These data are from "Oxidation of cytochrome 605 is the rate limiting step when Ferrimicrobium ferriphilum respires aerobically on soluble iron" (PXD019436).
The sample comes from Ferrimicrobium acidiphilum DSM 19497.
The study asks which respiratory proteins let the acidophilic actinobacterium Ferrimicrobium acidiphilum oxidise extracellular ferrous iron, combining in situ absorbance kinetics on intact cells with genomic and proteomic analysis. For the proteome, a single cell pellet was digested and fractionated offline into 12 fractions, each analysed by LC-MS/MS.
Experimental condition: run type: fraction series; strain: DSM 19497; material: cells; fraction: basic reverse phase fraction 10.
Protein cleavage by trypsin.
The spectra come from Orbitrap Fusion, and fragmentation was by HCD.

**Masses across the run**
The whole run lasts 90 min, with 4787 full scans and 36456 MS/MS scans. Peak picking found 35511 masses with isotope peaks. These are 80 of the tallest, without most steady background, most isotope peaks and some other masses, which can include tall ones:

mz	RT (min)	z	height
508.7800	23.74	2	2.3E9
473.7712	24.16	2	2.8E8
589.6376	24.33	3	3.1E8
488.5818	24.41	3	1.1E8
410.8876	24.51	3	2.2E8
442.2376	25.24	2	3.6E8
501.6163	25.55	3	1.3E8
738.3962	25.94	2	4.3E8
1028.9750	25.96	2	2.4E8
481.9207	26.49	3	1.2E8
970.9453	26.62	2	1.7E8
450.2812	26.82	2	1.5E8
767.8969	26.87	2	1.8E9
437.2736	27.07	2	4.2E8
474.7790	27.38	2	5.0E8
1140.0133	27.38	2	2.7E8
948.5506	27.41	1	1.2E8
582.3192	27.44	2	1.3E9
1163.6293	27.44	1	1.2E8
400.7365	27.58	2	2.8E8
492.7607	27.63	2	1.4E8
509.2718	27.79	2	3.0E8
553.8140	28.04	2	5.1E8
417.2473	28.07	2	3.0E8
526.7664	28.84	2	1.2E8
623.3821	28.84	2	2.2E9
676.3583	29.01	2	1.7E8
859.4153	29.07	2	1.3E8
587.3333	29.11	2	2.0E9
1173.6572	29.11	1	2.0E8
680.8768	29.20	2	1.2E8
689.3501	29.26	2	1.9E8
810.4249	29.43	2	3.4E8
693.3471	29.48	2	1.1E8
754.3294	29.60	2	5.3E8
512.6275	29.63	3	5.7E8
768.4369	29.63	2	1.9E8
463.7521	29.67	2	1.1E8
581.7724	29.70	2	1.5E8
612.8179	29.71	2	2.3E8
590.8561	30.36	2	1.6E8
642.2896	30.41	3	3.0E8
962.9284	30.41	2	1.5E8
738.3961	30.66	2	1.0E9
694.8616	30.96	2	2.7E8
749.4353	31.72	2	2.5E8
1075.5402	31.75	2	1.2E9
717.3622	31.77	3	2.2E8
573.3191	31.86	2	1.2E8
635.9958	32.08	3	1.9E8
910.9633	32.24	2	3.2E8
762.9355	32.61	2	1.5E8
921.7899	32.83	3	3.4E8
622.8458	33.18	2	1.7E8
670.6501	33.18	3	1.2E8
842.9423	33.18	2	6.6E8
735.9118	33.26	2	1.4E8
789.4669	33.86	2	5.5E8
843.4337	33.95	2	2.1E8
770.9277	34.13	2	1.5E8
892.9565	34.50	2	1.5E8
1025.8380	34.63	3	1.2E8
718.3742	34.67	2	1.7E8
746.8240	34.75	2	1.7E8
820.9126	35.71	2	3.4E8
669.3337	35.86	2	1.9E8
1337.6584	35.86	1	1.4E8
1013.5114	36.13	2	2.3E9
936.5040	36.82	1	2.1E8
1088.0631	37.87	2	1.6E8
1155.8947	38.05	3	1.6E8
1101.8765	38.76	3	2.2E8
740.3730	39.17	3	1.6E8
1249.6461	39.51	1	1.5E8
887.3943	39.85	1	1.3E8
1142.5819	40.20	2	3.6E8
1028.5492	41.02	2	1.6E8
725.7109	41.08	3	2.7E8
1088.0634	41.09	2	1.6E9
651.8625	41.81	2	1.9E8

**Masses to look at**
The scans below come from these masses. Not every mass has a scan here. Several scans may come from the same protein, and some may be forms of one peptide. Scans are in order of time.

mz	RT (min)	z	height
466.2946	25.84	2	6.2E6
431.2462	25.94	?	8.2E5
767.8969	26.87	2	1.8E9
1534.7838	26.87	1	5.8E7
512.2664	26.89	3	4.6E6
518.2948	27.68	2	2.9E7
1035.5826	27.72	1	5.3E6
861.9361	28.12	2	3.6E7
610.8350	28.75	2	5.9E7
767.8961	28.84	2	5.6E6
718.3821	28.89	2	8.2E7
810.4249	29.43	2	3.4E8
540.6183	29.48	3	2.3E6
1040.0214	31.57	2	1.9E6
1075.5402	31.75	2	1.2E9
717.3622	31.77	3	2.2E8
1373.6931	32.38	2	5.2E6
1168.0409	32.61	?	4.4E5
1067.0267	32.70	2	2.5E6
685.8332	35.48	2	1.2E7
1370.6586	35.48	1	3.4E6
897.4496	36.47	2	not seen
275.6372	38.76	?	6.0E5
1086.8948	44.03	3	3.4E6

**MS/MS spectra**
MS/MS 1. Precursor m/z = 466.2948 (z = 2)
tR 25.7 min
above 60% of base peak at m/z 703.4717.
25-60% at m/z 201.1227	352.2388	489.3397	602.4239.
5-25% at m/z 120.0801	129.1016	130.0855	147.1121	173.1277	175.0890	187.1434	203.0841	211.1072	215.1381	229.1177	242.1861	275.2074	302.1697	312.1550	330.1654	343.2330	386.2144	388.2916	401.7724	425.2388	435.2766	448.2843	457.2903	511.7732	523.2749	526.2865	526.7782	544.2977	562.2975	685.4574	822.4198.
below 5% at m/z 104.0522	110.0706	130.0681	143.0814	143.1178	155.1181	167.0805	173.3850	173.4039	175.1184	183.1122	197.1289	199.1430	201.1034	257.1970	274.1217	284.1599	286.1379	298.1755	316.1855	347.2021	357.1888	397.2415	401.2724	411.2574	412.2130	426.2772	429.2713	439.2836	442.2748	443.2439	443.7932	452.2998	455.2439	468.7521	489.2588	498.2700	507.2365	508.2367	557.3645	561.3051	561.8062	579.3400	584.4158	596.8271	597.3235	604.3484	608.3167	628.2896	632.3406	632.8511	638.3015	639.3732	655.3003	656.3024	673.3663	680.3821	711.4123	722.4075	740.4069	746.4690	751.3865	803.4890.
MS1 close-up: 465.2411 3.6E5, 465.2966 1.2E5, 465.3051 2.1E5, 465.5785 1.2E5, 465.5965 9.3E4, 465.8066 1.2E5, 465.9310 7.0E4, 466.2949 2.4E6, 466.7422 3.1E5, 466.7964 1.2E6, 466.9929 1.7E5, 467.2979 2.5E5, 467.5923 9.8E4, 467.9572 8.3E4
Annotated peaks: 147.1121 is y1, 275.2074 is y2, 388.2916 is y3, 489.3397 is y4, 602.4239 is y5, 703.4717 is y6, 352.2388 is y6^2, 401.7724 is y7^2, 229.1177 is b2, 330.1654 is b3, 544.2977 is b5, 129.1016 is y1-18, 130.0855 is y1-17, 257.1970 is y2-18, 584.4158 is y5-18, 685.4574 is y6-18, 343.2330 is y6-18^2, 211.1072 is b2-18, 312.1550 is b3-18, 425.2388 is b4-18, 526.2865 is b5-18, 639.3732 is b6-18, 201.1227 is a2, 302.1697 is a3, 457.2903 is p-18^2, 187.1434 is internal TI-28, 197.1289 is internal TI-18, 215.1381 is internal TI, 242.1861 is internal LK, 298.1755 is internal TIT-18, 316.1855 is internal TIT, 429.2713 is internal TITL
Possible peptides: {"[+27.9949]-TVTITLKK": "good"}
From: Periplasmic oligopeptide-binding protein (oppA, A0A0D8FXN5)

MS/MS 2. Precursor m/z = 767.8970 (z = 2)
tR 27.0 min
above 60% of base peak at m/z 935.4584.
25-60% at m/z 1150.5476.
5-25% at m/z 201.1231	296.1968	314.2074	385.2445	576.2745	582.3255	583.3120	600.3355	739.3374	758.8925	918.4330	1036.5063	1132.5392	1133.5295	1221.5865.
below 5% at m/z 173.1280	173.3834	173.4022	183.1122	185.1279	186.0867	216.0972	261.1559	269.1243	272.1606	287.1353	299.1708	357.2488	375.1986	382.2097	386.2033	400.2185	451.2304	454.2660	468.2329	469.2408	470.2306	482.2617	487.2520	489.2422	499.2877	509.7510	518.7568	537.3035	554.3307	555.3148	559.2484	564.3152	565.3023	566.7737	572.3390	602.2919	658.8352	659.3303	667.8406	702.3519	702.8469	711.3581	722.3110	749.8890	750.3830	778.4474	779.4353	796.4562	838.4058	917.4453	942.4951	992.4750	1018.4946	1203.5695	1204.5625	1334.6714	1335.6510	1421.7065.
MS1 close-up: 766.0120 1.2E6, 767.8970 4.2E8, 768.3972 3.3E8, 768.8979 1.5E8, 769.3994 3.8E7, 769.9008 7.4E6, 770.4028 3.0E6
Annotated peaks: 261.1559 is y2, 375.1986 is y3, 489.2422 is y4, 576.2745 is y5, 739.3374 is y6, 838.4058 is y7, 935.4584 is y8, 468.2329 is y8^2, 1036.5063 is y9, 518.7568 is y9^2, 1150.5476 is y10, 1221.5865 is y11, 1334.6714 is y12, 667.8406 is y12^2, 1421.7065 is y13, 711.3581 is y13^2, 201.1231 is b2, 314.2074 is b3, 385.2445 is b4, 499.2877 is b5, 600.3355 is b6, 796.4562 is b8, 559.2484 is y5-17, 722.3110 is y6-17, 917.4453 is y8-18, 918.4330 is y8-17, 1018.4946 is y9-18, 509.7510 is y9-18^2, 1132.5392 is y10-18, 1133.5295 is y10-17, 566.7737 is y10-18^2, 1203.5695 is y11-18, 1204.5625 is y11-17, 602.2919 is y11-18^2, 658.8352 is y12-18^2, 659.3303 is y12-17^2, 702.3519 is y13-18^2, 702.8469 is y13-17^2, 183.1122 is b2-18, 296.1968 is b3-18, 482.2617 is b5-17, 582.3255 is b6-18, 583.3120 is b6-17, 778.4474 is b8-18, 779.4353 is b8-17, 942.4951 is b9-17, 173.1280 is a2, 357.2488 is a4, 572.3390 is a6, 758.8925 is p-18^2, 185.1279 is internal LA, 186.0867 is internal AN, 216.0972 is internal NT, 269.1243 is internal ANT-18, 272.1606 is internal SLA, 287.1353 is internal ANT, 299.1708 is internal LAN, 386.2033 is internal SLAN, 400.2185 is internal LANT
Possible peptides: {"LSLANTPVYSNNNK": "firm"}
From: Periplasmic oligopeptide-binding protein (oppA, A0A0D8FXN5)

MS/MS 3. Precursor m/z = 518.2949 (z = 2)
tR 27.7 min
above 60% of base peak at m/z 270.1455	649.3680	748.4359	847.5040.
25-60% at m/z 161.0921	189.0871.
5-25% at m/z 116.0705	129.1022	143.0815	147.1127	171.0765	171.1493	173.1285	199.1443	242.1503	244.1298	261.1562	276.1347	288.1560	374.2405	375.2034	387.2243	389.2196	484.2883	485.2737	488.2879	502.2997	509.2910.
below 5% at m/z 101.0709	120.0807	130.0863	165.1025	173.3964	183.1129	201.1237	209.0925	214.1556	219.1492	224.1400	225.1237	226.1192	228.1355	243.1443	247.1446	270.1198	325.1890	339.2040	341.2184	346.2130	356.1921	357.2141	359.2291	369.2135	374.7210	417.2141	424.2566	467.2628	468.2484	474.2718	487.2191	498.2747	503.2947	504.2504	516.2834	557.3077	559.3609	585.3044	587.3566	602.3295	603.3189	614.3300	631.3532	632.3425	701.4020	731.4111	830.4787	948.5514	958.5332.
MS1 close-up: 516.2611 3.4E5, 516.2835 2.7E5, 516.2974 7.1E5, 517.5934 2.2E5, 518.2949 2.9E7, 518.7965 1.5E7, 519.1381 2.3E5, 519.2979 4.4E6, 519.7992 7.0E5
Annotated peaks: 147.1127 is y1, 261.1562 is y2, 374.2405 is y3, 502.2997 is y4, 649.3680 is y5, 325.1890 is y5^2, 748.4359 is y6, 374.7210 is y6^2, 847.5040 is y7, 424.2566 is y7^2, 948.5514 is y8, 189.0871 is b2, 288.1560 is b3, 387.2243 is b4, 129.1022 is y1-18, 130.0863 is y1-17, 243.1443 is y2-18, 244.1298 is y2-17, 357.2141 is y3-17, 484.2883 is y4-18, 485.2737 is y4-17, 632.3425 is y5-17, 731.4111 is y6-17, 830.4787 is y7-17, 171.0765 is b2-18, 270.1455 is b3-18, 369.2135 is b4-18, 516.2834 is b5-18, 161.0921 is a2, 359.2291 is a4, 509.2910 is p-18^2, 171.1493 is internal VV-28, 173.1285 is internal TV-28, 183.1129 is internal TV-18, 199.1443 is internal VV, 201.1237 is internal TV, 214.1556 is internal QL-28, 219.1492 is internal VF-28, 228.1355 is internal LN, 242.1503 is internal QL, 247.1446 is internal VF, 276.1347 is internal FQ, 346.2130 is internal VVF, 356.1921 is internal QLN, 375.2034 is internal VFQ, 389.2196 is internal FQL, 474.2718 is internal VVFQ, 488.2879 is internal VFQL, 101.0709 is imm. Q, 120.0807 is imm. F
Possible peptides: {"STVVFQLNK": "firm"}
From: Periplasmic oligopeptide-binding protein (oppA, A0A0D8FXN5)

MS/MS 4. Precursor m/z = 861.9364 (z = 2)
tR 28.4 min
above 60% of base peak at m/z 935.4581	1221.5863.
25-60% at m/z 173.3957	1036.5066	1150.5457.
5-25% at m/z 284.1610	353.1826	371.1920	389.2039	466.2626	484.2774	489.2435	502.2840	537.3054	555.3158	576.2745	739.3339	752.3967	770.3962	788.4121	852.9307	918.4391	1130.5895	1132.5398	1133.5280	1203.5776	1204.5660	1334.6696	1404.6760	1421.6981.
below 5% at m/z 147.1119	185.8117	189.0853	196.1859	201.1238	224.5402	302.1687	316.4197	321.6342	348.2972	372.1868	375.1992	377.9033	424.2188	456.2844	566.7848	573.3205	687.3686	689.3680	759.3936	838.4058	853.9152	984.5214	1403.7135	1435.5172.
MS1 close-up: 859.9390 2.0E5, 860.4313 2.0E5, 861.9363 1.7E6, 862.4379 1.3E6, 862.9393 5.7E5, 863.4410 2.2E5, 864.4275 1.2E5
Compared with scan 2, the neutral mass is about 188.08 Da heavier. Recurring here: scan 2's y6, y7, y8, y9, y10, y11, y12 and y13. Shifted by that mass: scan 2's b2 to 389.2039 (b4 here), b3 to 502.2840 (b5 here), b4 to 573.3205 (b6 here), b5 to 687.3686 (b7 here), b6 to 788.4121 (b8 here).
Annotated peaks: 147.1119 is y1, 375.1992 is y3, 489.2435 is y4, 576.2745 is y5, 739.3339 is y6, 838.4058 is y7, 935.4581 is y8, 1036.5066 is y9, 1150.5457 is y10, 1221.5863 is y11, 1334.6696 is y12, 1421.6981 is y13, 189.0853 is b2, 302.1687 is b3, 389.2039 is b4, 502.2840 is b5, 573.3205 is b6, 687.3686 is b7, 788.4121 is b8, 984.5214 is b10, 918.4391 is y8-17, 1132.5398 is y10-18, 1133.5280 is y10-17, 1203.5776 is y11-18, 1204.5660 is y11-17, 1403.7135 is y13-18, 1404.6760 is y13-17, 759.3936 is y14-17^2, 284.1610 is b3-18, 371.1920 is b4-18, 484.2774 is b5-18, 555.3158 is b6-18, 770.3962 is b8-18, 1130.5895 is b11-17, 852.9307 is p-18^2, 201.1238 is internal SL
Possible peptides: {"TSLSLANTPVYSNNNK": "firm"}
From: Periplasmic oligopeptide-binding protein (oppA, A0A0D8FXN5)

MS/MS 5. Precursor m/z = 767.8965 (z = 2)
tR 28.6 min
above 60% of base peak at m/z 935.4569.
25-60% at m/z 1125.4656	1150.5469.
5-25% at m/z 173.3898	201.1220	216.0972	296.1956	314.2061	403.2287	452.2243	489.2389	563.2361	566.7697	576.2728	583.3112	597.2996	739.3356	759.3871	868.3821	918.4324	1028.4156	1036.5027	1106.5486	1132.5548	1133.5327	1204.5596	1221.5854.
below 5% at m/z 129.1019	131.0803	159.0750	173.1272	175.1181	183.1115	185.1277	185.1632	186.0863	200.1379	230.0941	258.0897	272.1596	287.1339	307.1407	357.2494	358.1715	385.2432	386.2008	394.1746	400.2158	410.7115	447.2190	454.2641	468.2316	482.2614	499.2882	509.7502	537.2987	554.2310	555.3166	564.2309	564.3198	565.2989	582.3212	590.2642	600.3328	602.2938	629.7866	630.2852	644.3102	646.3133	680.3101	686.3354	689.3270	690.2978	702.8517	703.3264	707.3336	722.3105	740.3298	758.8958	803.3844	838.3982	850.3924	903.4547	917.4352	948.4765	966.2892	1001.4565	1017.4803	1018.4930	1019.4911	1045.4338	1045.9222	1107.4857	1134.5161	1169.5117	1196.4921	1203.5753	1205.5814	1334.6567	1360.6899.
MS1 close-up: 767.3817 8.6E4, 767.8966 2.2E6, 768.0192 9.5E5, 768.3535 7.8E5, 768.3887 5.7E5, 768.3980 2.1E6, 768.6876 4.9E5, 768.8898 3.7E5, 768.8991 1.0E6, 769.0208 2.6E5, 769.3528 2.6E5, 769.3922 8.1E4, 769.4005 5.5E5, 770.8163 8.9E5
Same precursor as scan 2, but 2 min later. Recurring here: scan 2's y6, y7, y8, y8^2, y9, y10, y11 and y12.
Annotated peaks: 489.2389 is y4, 576.2728 is y5, 739.3356 is y6, 838.3982 is y7, 935.4569 is y8, 468.2316 is y8^2, 1036.5027 is y9, 1150.5469 is y10, 1221.5854 is y11, 1334.6567 is y12, 201.1220 is b2, 314.2061 is b3, 385.2432 is b4, 499.2882 is b5, 600.3328 is b6, 129.1019 is y1-18, 358.1715 is y3-17, 722.3105 is y6-17, 917.4352 is y8-18, 918.4324 is y8-17, 1018.4930 is y9-18, 509.7502 is y9-18^2, 566.7697 is y10-18^2, 1203.5753 is y11-18, 1204.5596 is y11-17, 602.2938 is y11-18^2, 183.1115 is b2-18, 296.1956 is b3-18, 482.2614 is b5-17, 582.3212 is b6-18, 583.3112 is b6-17, 173.1272 is a2, 357.2494 is a4, 758.8958 is p-18^2, 759.3871 is p-17^2, 185.1277 is internal LA, 186.0863 is internal AN, 216.0972 is internal NT, 272.1596 is internal SLA, 287.1339 is internal ANT, 386.2008 is internal SLAN, 400.2158 is internal LANT, 447.2190 is internal PVYS
Possible peptides: {"LSLANTPVYSNNNK": "firm"}
From: Periplasmic oligopeptide-binding protein (oppA, A0A0D8FXN5)

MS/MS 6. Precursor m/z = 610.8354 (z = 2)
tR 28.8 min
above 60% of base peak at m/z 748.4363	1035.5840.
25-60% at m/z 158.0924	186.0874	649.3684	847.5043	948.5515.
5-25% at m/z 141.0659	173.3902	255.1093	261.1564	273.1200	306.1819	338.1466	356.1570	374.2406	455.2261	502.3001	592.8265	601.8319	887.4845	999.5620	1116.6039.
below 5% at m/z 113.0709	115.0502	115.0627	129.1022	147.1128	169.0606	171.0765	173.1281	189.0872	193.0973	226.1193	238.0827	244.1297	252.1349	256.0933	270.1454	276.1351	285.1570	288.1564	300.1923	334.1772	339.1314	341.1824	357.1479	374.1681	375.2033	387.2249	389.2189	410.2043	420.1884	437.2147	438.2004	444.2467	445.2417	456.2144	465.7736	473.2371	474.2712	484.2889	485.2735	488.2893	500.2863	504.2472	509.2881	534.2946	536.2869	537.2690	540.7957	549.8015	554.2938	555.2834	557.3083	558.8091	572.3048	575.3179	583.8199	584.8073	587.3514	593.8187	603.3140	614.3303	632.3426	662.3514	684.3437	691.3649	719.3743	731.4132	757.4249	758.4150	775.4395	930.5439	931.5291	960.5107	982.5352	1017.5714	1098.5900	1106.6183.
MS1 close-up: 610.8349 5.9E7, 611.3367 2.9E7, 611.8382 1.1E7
Compared with scan 3, the neutral mass is about 185.08 Da heavier. Recurring here: that scan's y1, y2, y3, y4, y5, y6, y7 and y8. Moved by the same mass: that scan's b2 to 374.1681 (b4 here), b3 to 473.2371 (b5 here), b4 to 572.3048 (b6 here).
Annotated peaks: 147.1128 is y1, 261.1564 is y2, 374.2406 is y3, 502.3001 is y4, 649.3684 is y5, 748.4363 is y6, 847.5043 is y7, 948.5515 is y8, 1035.5840 is y9, 1106.6183 is y10, 186.0874 is b2, 273.1200 is b3, 374.1681 is b4, 473.2371 is b5, 572.3048 is b6, 719.3743 is b7, 960.5107 is b9, 129.1022 is y1-18, 244.1297 is y2-17, 484.2889 is y4-18, 485.2735 is y4-17, 632.3426 is y5-17, 731.4132 is y6-17, 930.5439 is y8-18, 931.5291 is y8-17, 465.7736 is y8-18^2, 1017.5714 is y9-18, 509.2881 is y9-18^2, 169.0606 is b2-17, 255.1093 is b3-18, 256.0933 is b3-17, 356.1570 is b4-18, 455.2261 is b5-18, 456.2144 is b5-17, 554.2938 is b6-18, 555.2834 is b6-17, 158.0924 is a2, 445.2417 is a5, 601.8319 is p-18^2, 171.0765 is internal ST-18, 189.0872 is internal ST, 270.1454 is internal STV-18, 276.1351 is internal FQ, 288.1564 is internal STV, 300.1923 is internal TVV, 375.2033 is internal VFQ, 387.2249 is internal STVV, 389.2189 is internal FQL, 474.2712 is internal VVFQ, 488.2893 is internal VFQL
Possible peptides: {"NASTVVFQLNK": "firm"}
From: Periplasmic oligopeptide-binding protein (oppA, A0A0D8FXN5)

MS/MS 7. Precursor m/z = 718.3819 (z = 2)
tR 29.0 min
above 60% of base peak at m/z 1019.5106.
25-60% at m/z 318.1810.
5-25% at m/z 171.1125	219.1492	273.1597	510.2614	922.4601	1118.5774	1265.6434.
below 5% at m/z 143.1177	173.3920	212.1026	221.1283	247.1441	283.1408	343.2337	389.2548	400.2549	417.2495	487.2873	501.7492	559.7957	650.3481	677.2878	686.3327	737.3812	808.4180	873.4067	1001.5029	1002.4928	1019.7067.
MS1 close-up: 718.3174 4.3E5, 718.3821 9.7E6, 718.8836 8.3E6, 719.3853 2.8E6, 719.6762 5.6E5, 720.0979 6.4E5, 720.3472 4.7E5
Annotated peaks: 343.2337 is y3, 400.2549 is y4, 487.2873 is y5, 650.3481 is y6, 737.3812 is y7, 808.4180 is y8, 922.4601 is y9, 1019.5106 is y10, 510.2614 is y10^2, 1118.5774 is y11, 559.7957 is y11^2, 1265.6434 is y12, 171.1125 is b2, 318.1810 is b3, 417.2495 is b4, 1001.5029 is y10-18, 1002.4928 is y10-17, 501.7492 is y10-17^2, 143.1177 is a2, 389.2548 is a4, 212.1026 is internal PN, 219.1492 is internal VF-28, 247.1441 is internal VF, 283.1408 is internal PNA
Possible peptides: {"AVFVPNASYSGPVK": "firm"}
From: Periplasmic oligopeptide-binding protein (oppA, A0A0D8FXN5)

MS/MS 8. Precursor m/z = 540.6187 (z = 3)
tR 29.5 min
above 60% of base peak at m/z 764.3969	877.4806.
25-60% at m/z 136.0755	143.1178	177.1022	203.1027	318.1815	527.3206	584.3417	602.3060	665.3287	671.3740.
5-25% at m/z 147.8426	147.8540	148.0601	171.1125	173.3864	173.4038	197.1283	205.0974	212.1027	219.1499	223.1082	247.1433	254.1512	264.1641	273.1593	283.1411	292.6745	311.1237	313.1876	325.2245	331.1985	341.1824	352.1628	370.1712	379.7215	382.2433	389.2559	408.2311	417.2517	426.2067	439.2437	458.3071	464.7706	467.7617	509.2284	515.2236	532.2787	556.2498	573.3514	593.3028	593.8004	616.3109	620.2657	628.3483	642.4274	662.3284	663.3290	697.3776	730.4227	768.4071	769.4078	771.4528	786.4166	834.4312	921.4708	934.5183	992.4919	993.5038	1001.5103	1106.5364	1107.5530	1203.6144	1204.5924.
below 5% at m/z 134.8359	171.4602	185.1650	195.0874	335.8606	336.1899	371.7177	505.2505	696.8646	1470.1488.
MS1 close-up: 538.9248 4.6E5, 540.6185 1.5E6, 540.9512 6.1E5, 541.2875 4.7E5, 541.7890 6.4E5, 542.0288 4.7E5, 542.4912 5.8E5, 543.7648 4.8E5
Relative to scan 7, this peptide measures about 184.09 Da heavier. The peaks in common include that scan's b2, b3 and b4. Shifted by that mass: scan 7's y3 to 527.3206 (y5 here), y4 to 584.3417 (y6 here), y5 to 671.3740 (y7 here), y6 to 834.4312 (y8 here), y7 to 921.4708 (y9 here).
Annotated peaks: 203.1027 is y2, 331.1985 is y3, 527.3206 is y5, 264.1641 is y5^2, 584.3417 is y6, 292.6745 is y6^2, 671.3740 is y7, 336.1899 is y7^2, 834.4312 is y8, 921.4708 is y9, 1203.6144 is y12, 602.3060 is y12^2, 171.1125 is b2, 318.1815 is b3, 417.2517 is b4, 628.3483 is b6, 786.4166 is b8, 313.1876 is y3-18, 593.3028 is y12-18^2, 768.4071 is b8-18, 143.1178 is a2, 389.2559 is a4, 254.1512 is internal GPV, 283.1411 is internal PNA, 325.2245 is internal PVK, 341.1824 is internal SGPV, 370.1712 is internal PNAS, 382.2433 is internal GPVK, 620.2657 is internal PNASYS, 136.0755 is imm. Y, 593.8004 is y12-18^2 13C
Possible peptides: {"AVFVPNASYSGPVKPS": "firm"}
From: Periplasmic oligopeptide-binding protein (oppA, A0A0D8FXN5)

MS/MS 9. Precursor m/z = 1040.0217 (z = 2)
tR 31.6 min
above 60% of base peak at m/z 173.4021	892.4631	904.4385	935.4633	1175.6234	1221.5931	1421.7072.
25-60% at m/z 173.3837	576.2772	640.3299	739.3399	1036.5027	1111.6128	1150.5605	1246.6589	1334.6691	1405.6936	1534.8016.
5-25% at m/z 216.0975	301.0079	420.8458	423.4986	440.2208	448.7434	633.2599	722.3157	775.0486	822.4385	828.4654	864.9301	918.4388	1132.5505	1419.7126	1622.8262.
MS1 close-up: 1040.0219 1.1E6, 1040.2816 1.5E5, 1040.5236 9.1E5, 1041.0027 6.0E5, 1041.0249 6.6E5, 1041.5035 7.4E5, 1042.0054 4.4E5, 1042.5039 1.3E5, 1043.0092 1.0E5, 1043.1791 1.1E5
Against scan 4, the neutral mass is about 356.17 Da heavier. Recurring here: scan 4's y5, y6, y8, y9, y10, y11, y12 and y13.
Annotated peaks: 576.2772 is y5, 739.3399 is y6, 935.4633 is y8, 1036.5027 is y9, 1150.5605 is y10, 1221.5931 is y11, 1334.6691 is y12, 1421.7072 is y13, 1534.8016 is y14, 722.3157 is y6-17, 918.4388 is y8-17, 1132.5505 is y10-18, 440.2208 is b4-18, 640.3299 is b6-18, 216.0975 is internal NT
Possible peptides: {"ELNTSLSLANTPVYSNNNK": "firm"}
From: Periplasmic oligopeptide-binding protein (oppA, A0A0D8FXN5)

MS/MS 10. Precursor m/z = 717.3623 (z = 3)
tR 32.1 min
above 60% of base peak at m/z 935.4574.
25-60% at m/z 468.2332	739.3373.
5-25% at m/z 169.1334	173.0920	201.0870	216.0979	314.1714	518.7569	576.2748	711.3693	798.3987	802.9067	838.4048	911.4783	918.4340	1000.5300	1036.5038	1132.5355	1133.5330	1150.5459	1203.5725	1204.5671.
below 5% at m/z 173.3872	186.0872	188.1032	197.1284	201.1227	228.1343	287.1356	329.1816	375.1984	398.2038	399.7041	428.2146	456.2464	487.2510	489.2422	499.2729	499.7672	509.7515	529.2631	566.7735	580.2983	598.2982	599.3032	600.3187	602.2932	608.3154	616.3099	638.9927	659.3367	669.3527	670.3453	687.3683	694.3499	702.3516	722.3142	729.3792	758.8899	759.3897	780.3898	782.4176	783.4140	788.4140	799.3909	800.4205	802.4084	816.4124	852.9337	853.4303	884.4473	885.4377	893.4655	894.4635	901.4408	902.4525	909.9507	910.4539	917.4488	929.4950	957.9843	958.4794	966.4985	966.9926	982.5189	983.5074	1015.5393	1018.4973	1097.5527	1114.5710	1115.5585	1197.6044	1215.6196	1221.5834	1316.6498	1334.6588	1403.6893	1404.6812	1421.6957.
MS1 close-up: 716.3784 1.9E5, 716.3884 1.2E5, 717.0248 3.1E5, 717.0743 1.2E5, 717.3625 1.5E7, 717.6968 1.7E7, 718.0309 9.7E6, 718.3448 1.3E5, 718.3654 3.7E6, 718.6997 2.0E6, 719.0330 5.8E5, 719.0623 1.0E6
Compared with scan 9, this peptide measures about 71.04 Da heavier. Recurring here: that scan's y5, y6, y8, y9, y10, y11, y12 and y13.
Annotated peaks: 375.1984 is y3, 188.1032 is y3^2, 489.2422 is y4, 576.2748 is y5, 739.3373 is y6, 838.4048 is y7, 935.4574 is y8, 468.2332 is y8^2, 1036.5038 is y9, 518.7569 is y9^2, 1150.5459 is y10, 1221.5834 is y11, 1334.6588 is y12, 1421.6957 is y13, 201.0870 is b2, 314.1714 is b3, 428.2146 is b4, 529.2631 is b5, 729.3792 is b7, 816.4124 is b8, 929.4950 is b9, 1000.5300 is b10, 1114.5710 is b11, 1215.6196 is b12, 722.3142 is y6-17, 917.4488 is y8-18, 918.4340 is y8-17, 1018.4973 is y9-18, 509.7515 is y9-18^2, 1132.5355 is y10-18, 1133.5330 is y10-17, 566.7735 is y10-18^2, 1203.5725 is y11-18, 1204.5671 is y11-17, 602.2932 is y11-18^2, 1316.6498 is y12-18, 1403.6893 is y13-18, 1404.6812 is y13-17, 702.3516 is y13-18^2, 758.8899 is y14-18^2, 759.3897 is y14-17^2, 802.4084 is y15-18^2, 802.9067 is y15-17^2, 852.9337 is y16-18^2, 853.4303 is y16-17^2, 909.9507 is y17-18^2, 966.4985 is y18-18^2, 966.9926 is y18-17^2, 798.3987 is b8-18, 799.3909 is b8-17, 911.4783 is b9-18, 982.5189 is b10-18, 983.5074 is b10-17, 1097.5527 is b11-17, 1197.6044 is b12-18, 173.0920 is a2, 788.4140 is a8, 169.1334 is internal PV-28, 186.0872 is internal AN, 197.1284 is internal PV, 201.1227 is internal SL, 216.0979 is internal NT, 228.1343 is internal LN, 287.1356 is internal ANT, 329.1816 is internal LNT, 910.4539 is y17-18^2 13C
Possible peptides: {"AELNTSLSLANTPVYSNNNK": "firm"}
From: Periplasmic oligopeptide-binding protein (oppA, A0A0D8FXN5)

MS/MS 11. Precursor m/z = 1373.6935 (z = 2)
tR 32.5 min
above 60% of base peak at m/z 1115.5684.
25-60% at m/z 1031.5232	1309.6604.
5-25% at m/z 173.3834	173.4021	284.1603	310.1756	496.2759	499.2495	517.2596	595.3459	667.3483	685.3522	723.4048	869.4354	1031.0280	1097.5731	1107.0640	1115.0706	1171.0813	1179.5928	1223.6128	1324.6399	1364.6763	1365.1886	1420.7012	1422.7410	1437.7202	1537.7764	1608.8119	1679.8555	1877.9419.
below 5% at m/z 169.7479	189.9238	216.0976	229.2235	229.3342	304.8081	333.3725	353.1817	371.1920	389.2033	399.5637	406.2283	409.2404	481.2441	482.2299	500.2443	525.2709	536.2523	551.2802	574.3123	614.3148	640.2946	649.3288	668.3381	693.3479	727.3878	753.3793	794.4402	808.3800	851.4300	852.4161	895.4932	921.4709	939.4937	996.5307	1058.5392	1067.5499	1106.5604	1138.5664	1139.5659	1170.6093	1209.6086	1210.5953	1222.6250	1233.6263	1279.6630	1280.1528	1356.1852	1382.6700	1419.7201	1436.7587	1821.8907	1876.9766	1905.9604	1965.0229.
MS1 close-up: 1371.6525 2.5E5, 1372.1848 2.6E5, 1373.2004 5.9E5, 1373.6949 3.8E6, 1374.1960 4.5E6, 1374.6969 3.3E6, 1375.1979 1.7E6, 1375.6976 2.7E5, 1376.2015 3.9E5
Annotated peaks: 310.1756 is y2, 409.2404 is y3, 496.2759 is y4, 595.3459 is y5, 723.4048 is y7, 794.4402 is y8, 895.4932 is y9, 996.5307 is y10, 1097.5731 is y11, 1309.6604 is y13, 1422.7410 is y14, 1537.7764 is y15, 1608.8119 is y16, 1679.8555 is y17, 1877.9419 is y19, 1031.5232 is y21^2, 1115.5684 is y23^2, 1179.5928 is y24^2, 1279.6630 is y26^2, 389.2033 is b4, 517.2596 is b5, 614.3148 is b6, 685.3522 is b7, 869.4354 is b9, 1067.5499 is b11, 1138.5664 is b12, 1209.6086 is b13, 1324.6399 is b14, 1437.7202 is b15, 1058.5392 is y22-17^2, 1106.5604 is y23-18^2, 1107.0640 is y23-17^2, 1171.0813 is y24-17^2, 284.1603 is b3-18, 371.1920 is b4-18, 499.2495 is b5-18, 667.3483 is b7-18, 851.4300 is b9-18, 852.4161 is b9-17, 1419.7201 is b15-18, 1420.7012 is b15-17, 1364.6763 is p-18^2, 1365.1886 is p-17^2, 216.0976 is internal SQ, 353.1817 is internal PAPS, 551.2802 is internal PAPSPT
Possible peptides: {"TSLSQPAPSPTAAN[+0.9840]LPDTTTAGAVSVYK": "firm"}
From: Periplasmic oligopeptide-binding protein (oppA, A0A0D8FXN5)

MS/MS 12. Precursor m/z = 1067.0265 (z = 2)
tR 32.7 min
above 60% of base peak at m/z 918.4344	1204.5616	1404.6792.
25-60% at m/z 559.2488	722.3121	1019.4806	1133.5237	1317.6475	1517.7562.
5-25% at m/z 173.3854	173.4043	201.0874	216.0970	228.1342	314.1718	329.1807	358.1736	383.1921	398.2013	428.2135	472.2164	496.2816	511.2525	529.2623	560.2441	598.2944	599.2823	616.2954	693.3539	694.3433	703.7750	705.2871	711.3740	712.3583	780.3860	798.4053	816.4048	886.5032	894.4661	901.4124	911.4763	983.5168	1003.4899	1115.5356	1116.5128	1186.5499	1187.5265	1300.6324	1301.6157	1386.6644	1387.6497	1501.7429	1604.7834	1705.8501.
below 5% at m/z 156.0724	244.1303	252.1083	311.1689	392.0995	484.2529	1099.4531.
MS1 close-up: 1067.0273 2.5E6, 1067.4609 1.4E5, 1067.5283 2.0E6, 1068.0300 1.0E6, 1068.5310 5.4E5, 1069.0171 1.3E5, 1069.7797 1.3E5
Annotated peaks: 244.1303 is y2, 358.1736 is y3, 472.2164 is y4, 559.2488 is y5, 722.3121 is y6, 918.4344 is y8, 1019.4806 is y9, 1133.5237 is y10, 1204.5616 is y11, 1317.6475 is y12, 1404.6792 is y13, 1517.7562 is y14, 1604.7834 is y15, 1705.8501 is y16, 201.0874 is b2, 314.1718 is b3, 428.2135 is b4, 529.2623 is b5, 616.2954 is b6, 816.4048 is b8, 705.2871 is y6-17, 901.4124 is y8-17, 1186.5499 is y11-18, 1187.5265 is y11-17, 1386.6644 is y13-18, 1387.6497 is y13-17, 511.2525 is b5-18, 711.3740 is b7-18, 712.3583 is b7-17, 798.4053 is b8-18, 216.0970 is internal NT, 228.1342 is internal LN, 329.1807 is internal LNT
Possible peptides: {"AELNTSLSLANTPVYSNNN[-17.0265]K": "tentative", "AELNTSLSLANTPVYSNN[-17.0265]NK": "speculative", "AELNTSLSLANTPVYSN[-17.0265]NNK": "speculative"}
The fragments leave the site open.
From: Periplasmic oligopeptide-binding protein (oppA, A0A0D8FXN5), if the peptide is right

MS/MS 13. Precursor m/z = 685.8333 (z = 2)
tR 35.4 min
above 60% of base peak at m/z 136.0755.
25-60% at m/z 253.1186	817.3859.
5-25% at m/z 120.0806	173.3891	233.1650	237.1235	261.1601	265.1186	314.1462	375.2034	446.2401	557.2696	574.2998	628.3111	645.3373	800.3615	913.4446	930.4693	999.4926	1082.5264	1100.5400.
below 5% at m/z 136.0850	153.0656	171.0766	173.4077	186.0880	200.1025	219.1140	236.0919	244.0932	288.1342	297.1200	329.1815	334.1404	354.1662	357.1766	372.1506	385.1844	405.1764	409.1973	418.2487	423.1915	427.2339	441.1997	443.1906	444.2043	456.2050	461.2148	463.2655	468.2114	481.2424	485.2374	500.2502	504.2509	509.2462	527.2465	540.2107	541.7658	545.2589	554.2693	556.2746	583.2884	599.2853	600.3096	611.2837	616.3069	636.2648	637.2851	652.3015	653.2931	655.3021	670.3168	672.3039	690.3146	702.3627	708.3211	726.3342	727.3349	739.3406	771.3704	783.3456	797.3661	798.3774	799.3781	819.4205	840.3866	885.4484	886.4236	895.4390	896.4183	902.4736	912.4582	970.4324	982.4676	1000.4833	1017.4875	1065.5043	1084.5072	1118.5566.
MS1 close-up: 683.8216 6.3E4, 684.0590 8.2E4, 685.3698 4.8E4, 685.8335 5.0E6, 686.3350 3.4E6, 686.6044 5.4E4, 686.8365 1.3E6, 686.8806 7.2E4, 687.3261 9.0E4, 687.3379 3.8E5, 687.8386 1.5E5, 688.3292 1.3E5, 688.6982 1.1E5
Annotated peaks: 253.1186 is y2, 354.1662 is y3, 441.1997 is y4, 726.3342 is y7, 797.3661 is y8, 261.1601 is b2, 375.2034 is b3, 446.2401 is b4, 574.2998 is b5, 645.3373 is b6, 702.3627 is b7, 817.3859 is b8, 930.4693 is b9, 1118.5566 is b11, 423.1915 is y4-18, 708.3211 is y7-18, 557.2696 is b5-17, 628.3111 is b6-17, 799.3781 is b8-18, 800.3615 is b8-17, 912.4582 is b9-18, 913.4446 is b9-17, 999.4926 is b10-18, 1000.4833 is b10-17, 1100.5400 is b11-18, 233.1650 is a2, 418.2487 is a4, 902.4736 is a9, 186.0880 is internal NA, 200.1025 is internal AQ, 237.1235 is internal TY-28, 244.0932 is internal AGD, 265.1186 is internal TY, 314.1462 is internal NAQ, 357.1766 is internal AGDL, 372.1506 is internal QAGD, 385.1844 is internal NAQA, 427.2339 is internal LNAQ, 120.0806 is imm. F, 136.0755 is imm. Y
Possible peptides: {"FLNAQAGDLSTYA": "firm"}
From: Periplasmic oligopeptide-binding protein (oppA, A0A0D8FXN5)

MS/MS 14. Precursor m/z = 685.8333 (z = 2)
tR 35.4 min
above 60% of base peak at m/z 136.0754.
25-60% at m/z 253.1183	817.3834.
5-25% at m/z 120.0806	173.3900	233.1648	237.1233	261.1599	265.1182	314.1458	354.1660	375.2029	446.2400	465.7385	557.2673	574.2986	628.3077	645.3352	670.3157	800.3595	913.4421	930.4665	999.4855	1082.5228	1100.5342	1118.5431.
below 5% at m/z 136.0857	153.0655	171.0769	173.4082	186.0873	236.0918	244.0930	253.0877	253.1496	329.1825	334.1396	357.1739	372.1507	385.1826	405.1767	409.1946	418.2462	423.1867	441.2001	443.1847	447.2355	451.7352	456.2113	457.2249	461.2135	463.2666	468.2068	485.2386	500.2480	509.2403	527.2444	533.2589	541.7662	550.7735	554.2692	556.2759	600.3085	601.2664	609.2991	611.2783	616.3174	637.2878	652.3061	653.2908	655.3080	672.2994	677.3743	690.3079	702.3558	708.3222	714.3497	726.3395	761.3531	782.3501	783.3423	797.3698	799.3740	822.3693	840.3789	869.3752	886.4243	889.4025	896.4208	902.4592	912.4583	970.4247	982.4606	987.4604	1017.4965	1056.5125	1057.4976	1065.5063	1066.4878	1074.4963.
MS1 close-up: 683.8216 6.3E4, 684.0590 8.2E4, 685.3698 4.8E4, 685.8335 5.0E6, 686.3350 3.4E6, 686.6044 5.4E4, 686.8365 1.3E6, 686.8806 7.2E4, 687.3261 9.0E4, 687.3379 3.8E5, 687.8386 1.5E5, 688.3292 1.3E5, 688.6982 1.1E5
The same precursor as scan 13 and at about the same time. Shared peaks include that scan's b7, b8, b9, b11, y2, y3, y4 and y8.
Annotated peaks: 253.1183 is y2, 354.1660 is y3, 441.2001 is y4, 797.3698 is y8, 261.1599 is b2, 375.2029 is b3, 446.2400 is b4, 574.2986 is b5, 645.3352 is b6, 702.3558 is b7, 817.3834 is b8, 930.4665 is b9, 1017.4965 is b10, 1118.5431 is b11, 423.1867 is y4-18, 708.3222 is y7-18, 557.2673 is b5-17, 628.3077 is b6-17, 799.3740 is b8-18, 800.3595 is b8-17, 912.4583 is b9-18, 913.4421 is b9-17, 999.4855 is b10-18, 1100.5342 is b11-18, 233.1648 is a2, 418.2462 is a4, 186.0873 is internal NA, 237.1233 is internal TY-28, 244.0930 is internal AGD, 265.1182 is internal TY, 314.1458 is internal NAQ, 357.1739 is internal AGDL, 372.1507 is internal QAGD, 385.1826 is internal NAQA, 120.0806 is imm. F, 136.0754 is imm. Y
Possible peptides: {"FLNAQAGDLSTYA": "firm"}
From: Periplasmic oligopeptide-binding protein (oppA, A0A0D8FXN5)

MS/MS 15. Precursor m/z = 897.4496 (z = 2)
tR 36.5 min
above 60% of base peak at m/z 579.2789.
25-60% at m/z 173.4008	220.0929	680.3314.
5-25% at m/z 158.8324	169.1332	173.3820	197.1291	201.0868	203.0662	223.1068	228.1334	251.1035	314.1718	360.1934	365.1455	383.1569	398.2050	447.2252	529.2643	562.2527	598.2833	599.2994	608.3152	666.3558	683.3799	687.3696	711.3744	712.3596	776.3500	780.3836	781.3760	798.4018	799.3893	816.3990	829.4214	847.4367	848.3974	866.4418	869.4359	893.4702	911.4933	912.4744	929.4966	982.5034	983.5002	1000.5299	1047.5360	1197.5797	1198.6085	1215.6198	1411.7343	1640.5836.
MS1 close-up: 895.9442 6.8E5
Against scan 10, this peptide measures about 356.18 Da lighter. Shared peaks include scan 10's b2, b3, b5, b8, b9, b10 and b12. Shifted by that mass: that scan's y5 to 220.0929 (y2 here), y6 to 383.1569 (y3 here), y8 to 579.2789 (y5 here), y9 to 680.3314 (y6 here).
Annotated peaks: 220.0929 is y2, 383.1569 is y3, 579.2789 is y5, 680.3314 is y6, 201.0868 is b2, 314.1718 is b3, 529.2643 is b5, 816.3990 is b8, 929.4966 is b9, 1000.5299 is b10, 1215.6198 is b12, 1411.7343 is b14, 203.0662 is y2-17, 365.1455 is y3-18, 562.2527 is y5-17, 776.3500 is y7-18, 598.2833 is b6-18, 711.3744 is b7-18, 712.3596 is b7-17, 798.4018 is b8-18, 799.3893 is b8-17, 911.4933 is b9-18, 912.4744 is b9-17, 983.5002 is b10-17, 1198.6085 is b12-17, 169.1332 is internal PV-28, 197.1291 is internal PV, 223.1068 is internal YS-28, 228.1334 is internal LN, 251.1035 is internal YS, 360.1934 is internal PVY, 447.2252 is internal PVYS
Possible peptides: {"AELNTSLSLANTPVYSN": "firm"}
From: Periplasmic oligopeptide-binding protein (oppA, A0A0D8FXN5)

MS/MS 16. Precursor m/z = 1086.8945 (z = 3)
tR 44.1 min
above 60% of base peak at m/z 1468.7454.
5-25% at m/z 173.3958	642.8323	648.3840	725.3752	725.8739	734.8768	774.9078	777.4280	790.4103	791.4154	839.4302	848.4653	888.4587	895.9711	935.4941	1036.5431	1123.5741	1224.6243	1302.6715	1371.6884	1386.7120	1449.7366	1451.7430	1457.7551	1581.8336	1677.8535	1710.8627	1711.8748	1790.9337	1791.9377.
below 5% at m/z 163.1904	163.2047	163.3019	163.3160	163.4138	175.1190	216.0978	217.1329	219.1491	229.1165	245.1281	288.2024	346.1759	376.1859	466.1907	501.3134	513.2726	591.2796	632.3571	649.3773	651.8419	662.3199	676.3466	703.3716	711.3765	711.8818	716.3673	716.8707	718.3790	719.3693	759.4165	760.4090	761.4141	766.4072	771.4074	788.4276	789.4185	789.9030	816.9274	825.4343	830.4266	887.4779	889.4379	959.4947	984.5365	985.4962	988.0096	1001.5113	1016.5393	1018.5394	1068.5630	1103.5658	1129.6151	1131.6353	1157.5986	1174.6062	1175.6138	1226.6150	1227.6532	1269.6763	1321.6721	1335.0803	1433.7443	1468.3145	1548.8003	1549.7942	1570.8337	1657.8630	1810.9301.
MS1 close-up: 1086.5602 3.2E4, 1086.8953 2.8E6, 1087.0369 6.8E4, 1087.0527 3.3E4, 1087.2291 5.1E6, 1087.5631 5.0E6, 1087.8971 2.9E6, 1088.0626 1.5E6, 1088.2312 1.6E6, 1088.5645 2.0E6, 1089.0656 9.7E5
Annotated peaks: 175.1190 is y1, 288.2024 is y2, 501.3134 is y4, 648.3840 is y5, 777.4280 is y6, 848.4653 is y7, 935.4941 is y8, 1036.5431 is y9, 1123.5741 is y10, 1224.6243 is y11, 1371.6884 is y12, 1468.7454 is y13, 734.8768 is y13^2, 1581.8336 is y14, 791.4154 is y14^2, 1710.8627 is y15, 466.1907 is b5, 662.3199 is b7, 790.4103 is b8, 1174.6062 is b12, 1302.6715 is b13, 651.8419 is b13^2, 1449.7366 is b14, 725.3752 is b14^2, 1548.8003 is b15, 774.9078 is b15^2, 1677.8535 is b16, 839.4302 is b16^2, 1790.9337 is b17, 895.9711 is b17^2, 1068.5630 is b20^2, 759.4165 is y6-18, 760.4090 is y6-17, 1018.5394 is y9-18, 725.8739 is y13-18^2, 1791.9377 is y16-18, 1226.6150 is y22-17^2, 1157.5986 is b12-17, 642.8323 is b13-18^2, 716.3673 is b14-18^2, 830.4266 is b16-18^2, 1103.5658 is b21-17^2, 216.0978 is internal SQ, 217.1329 is internal PF-28, 229.1165 is internal VE, 245.1281 is internal PF, 346.1759 is internal PFT, 376.1859 is internal FVE, 716.8707 is b14-18^2 13C, 1175.6138 is b12 13C, 1549.7942 is b15 13C, 1711.8748 is y15 13C
Possible peptides: {"ASYSGPVKPSLSQFVELPFTSTSAEFNVLR": "firm"}
From: Periplasmic oligopeptide-binding protein (oppA, A0A0D8FXN5)

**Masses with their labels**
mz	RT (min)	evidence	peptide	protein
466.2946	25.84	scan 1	[+27.9949]-TVTITLKK	oppA
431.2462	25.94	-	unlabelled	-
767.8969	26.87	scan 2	LSLANTPVYSNNNK	oppA
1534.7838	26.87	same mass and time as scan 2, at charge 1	LSLANTPVYSNNNK	oppA
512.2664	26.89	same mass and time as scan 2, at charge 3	LSLANTPVYSNNNK	oppA
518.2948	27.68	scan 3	STVVFQLNK	oppA
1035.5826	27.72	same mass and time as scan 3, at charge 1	STVVFQLNK	oppA
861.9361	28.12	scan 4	TSLSLANTPVYSNNNK	oppA
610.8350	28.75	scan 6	NASTVVFQLNK	oppA
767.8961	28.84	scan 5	LSLANTPVYSNNNK	oppA
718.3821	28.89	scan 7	AVFVPNASYSGPVK	oppA
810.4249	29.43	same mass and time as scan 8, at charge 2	AVFVPNASYSGPVKPS	oppA
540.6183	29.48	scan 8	AVFVPNASYSGPVKPS	oppA
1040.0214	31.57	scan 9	ELNTSLSLANTPVYSNNNK	oppA
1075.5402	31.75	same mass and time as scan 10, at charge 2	AELNTSLSLANTPVYSNNNK	oppA
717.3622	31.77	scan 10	AELNTSLSLANTPVYSNNNK	oppA
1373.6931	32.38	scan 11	TSLSQPAPSPTAAN[+0.9840]LPDTTTAGAVSVYK	oppA
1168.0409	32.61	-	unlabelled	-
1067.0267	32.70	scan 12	AELNTSLSLANTPVYSNNN[-17.0265]K (only a guess)	oppA, if the peptide is right
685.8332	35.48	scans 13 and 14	FLNAQAGDLSTYA	oppA
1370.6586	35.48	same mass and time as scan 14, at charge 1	FLNAQAGDLSTYA	oppA
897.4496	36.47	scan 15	AELNTSLSLANTPVYSN	oppA
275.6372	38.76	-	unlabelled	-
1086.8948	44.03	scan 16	ASYSGPVKPSLSQFVELPFTSTSAEFNVLR	oppA

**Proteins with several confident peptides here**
- Scans 1, 2, 3, 4, 5, 6, 7, 8, 9, 10, 11, 13, 14, 15 and 16: 13 peptides of Periplasmic oligopeptide-binding protein (oppA, A0A0D8FXN5). These scans cover residues 106-133, 180-190, 215-255 and 278-313 of its 626 residues. Scan 12 may belong here too.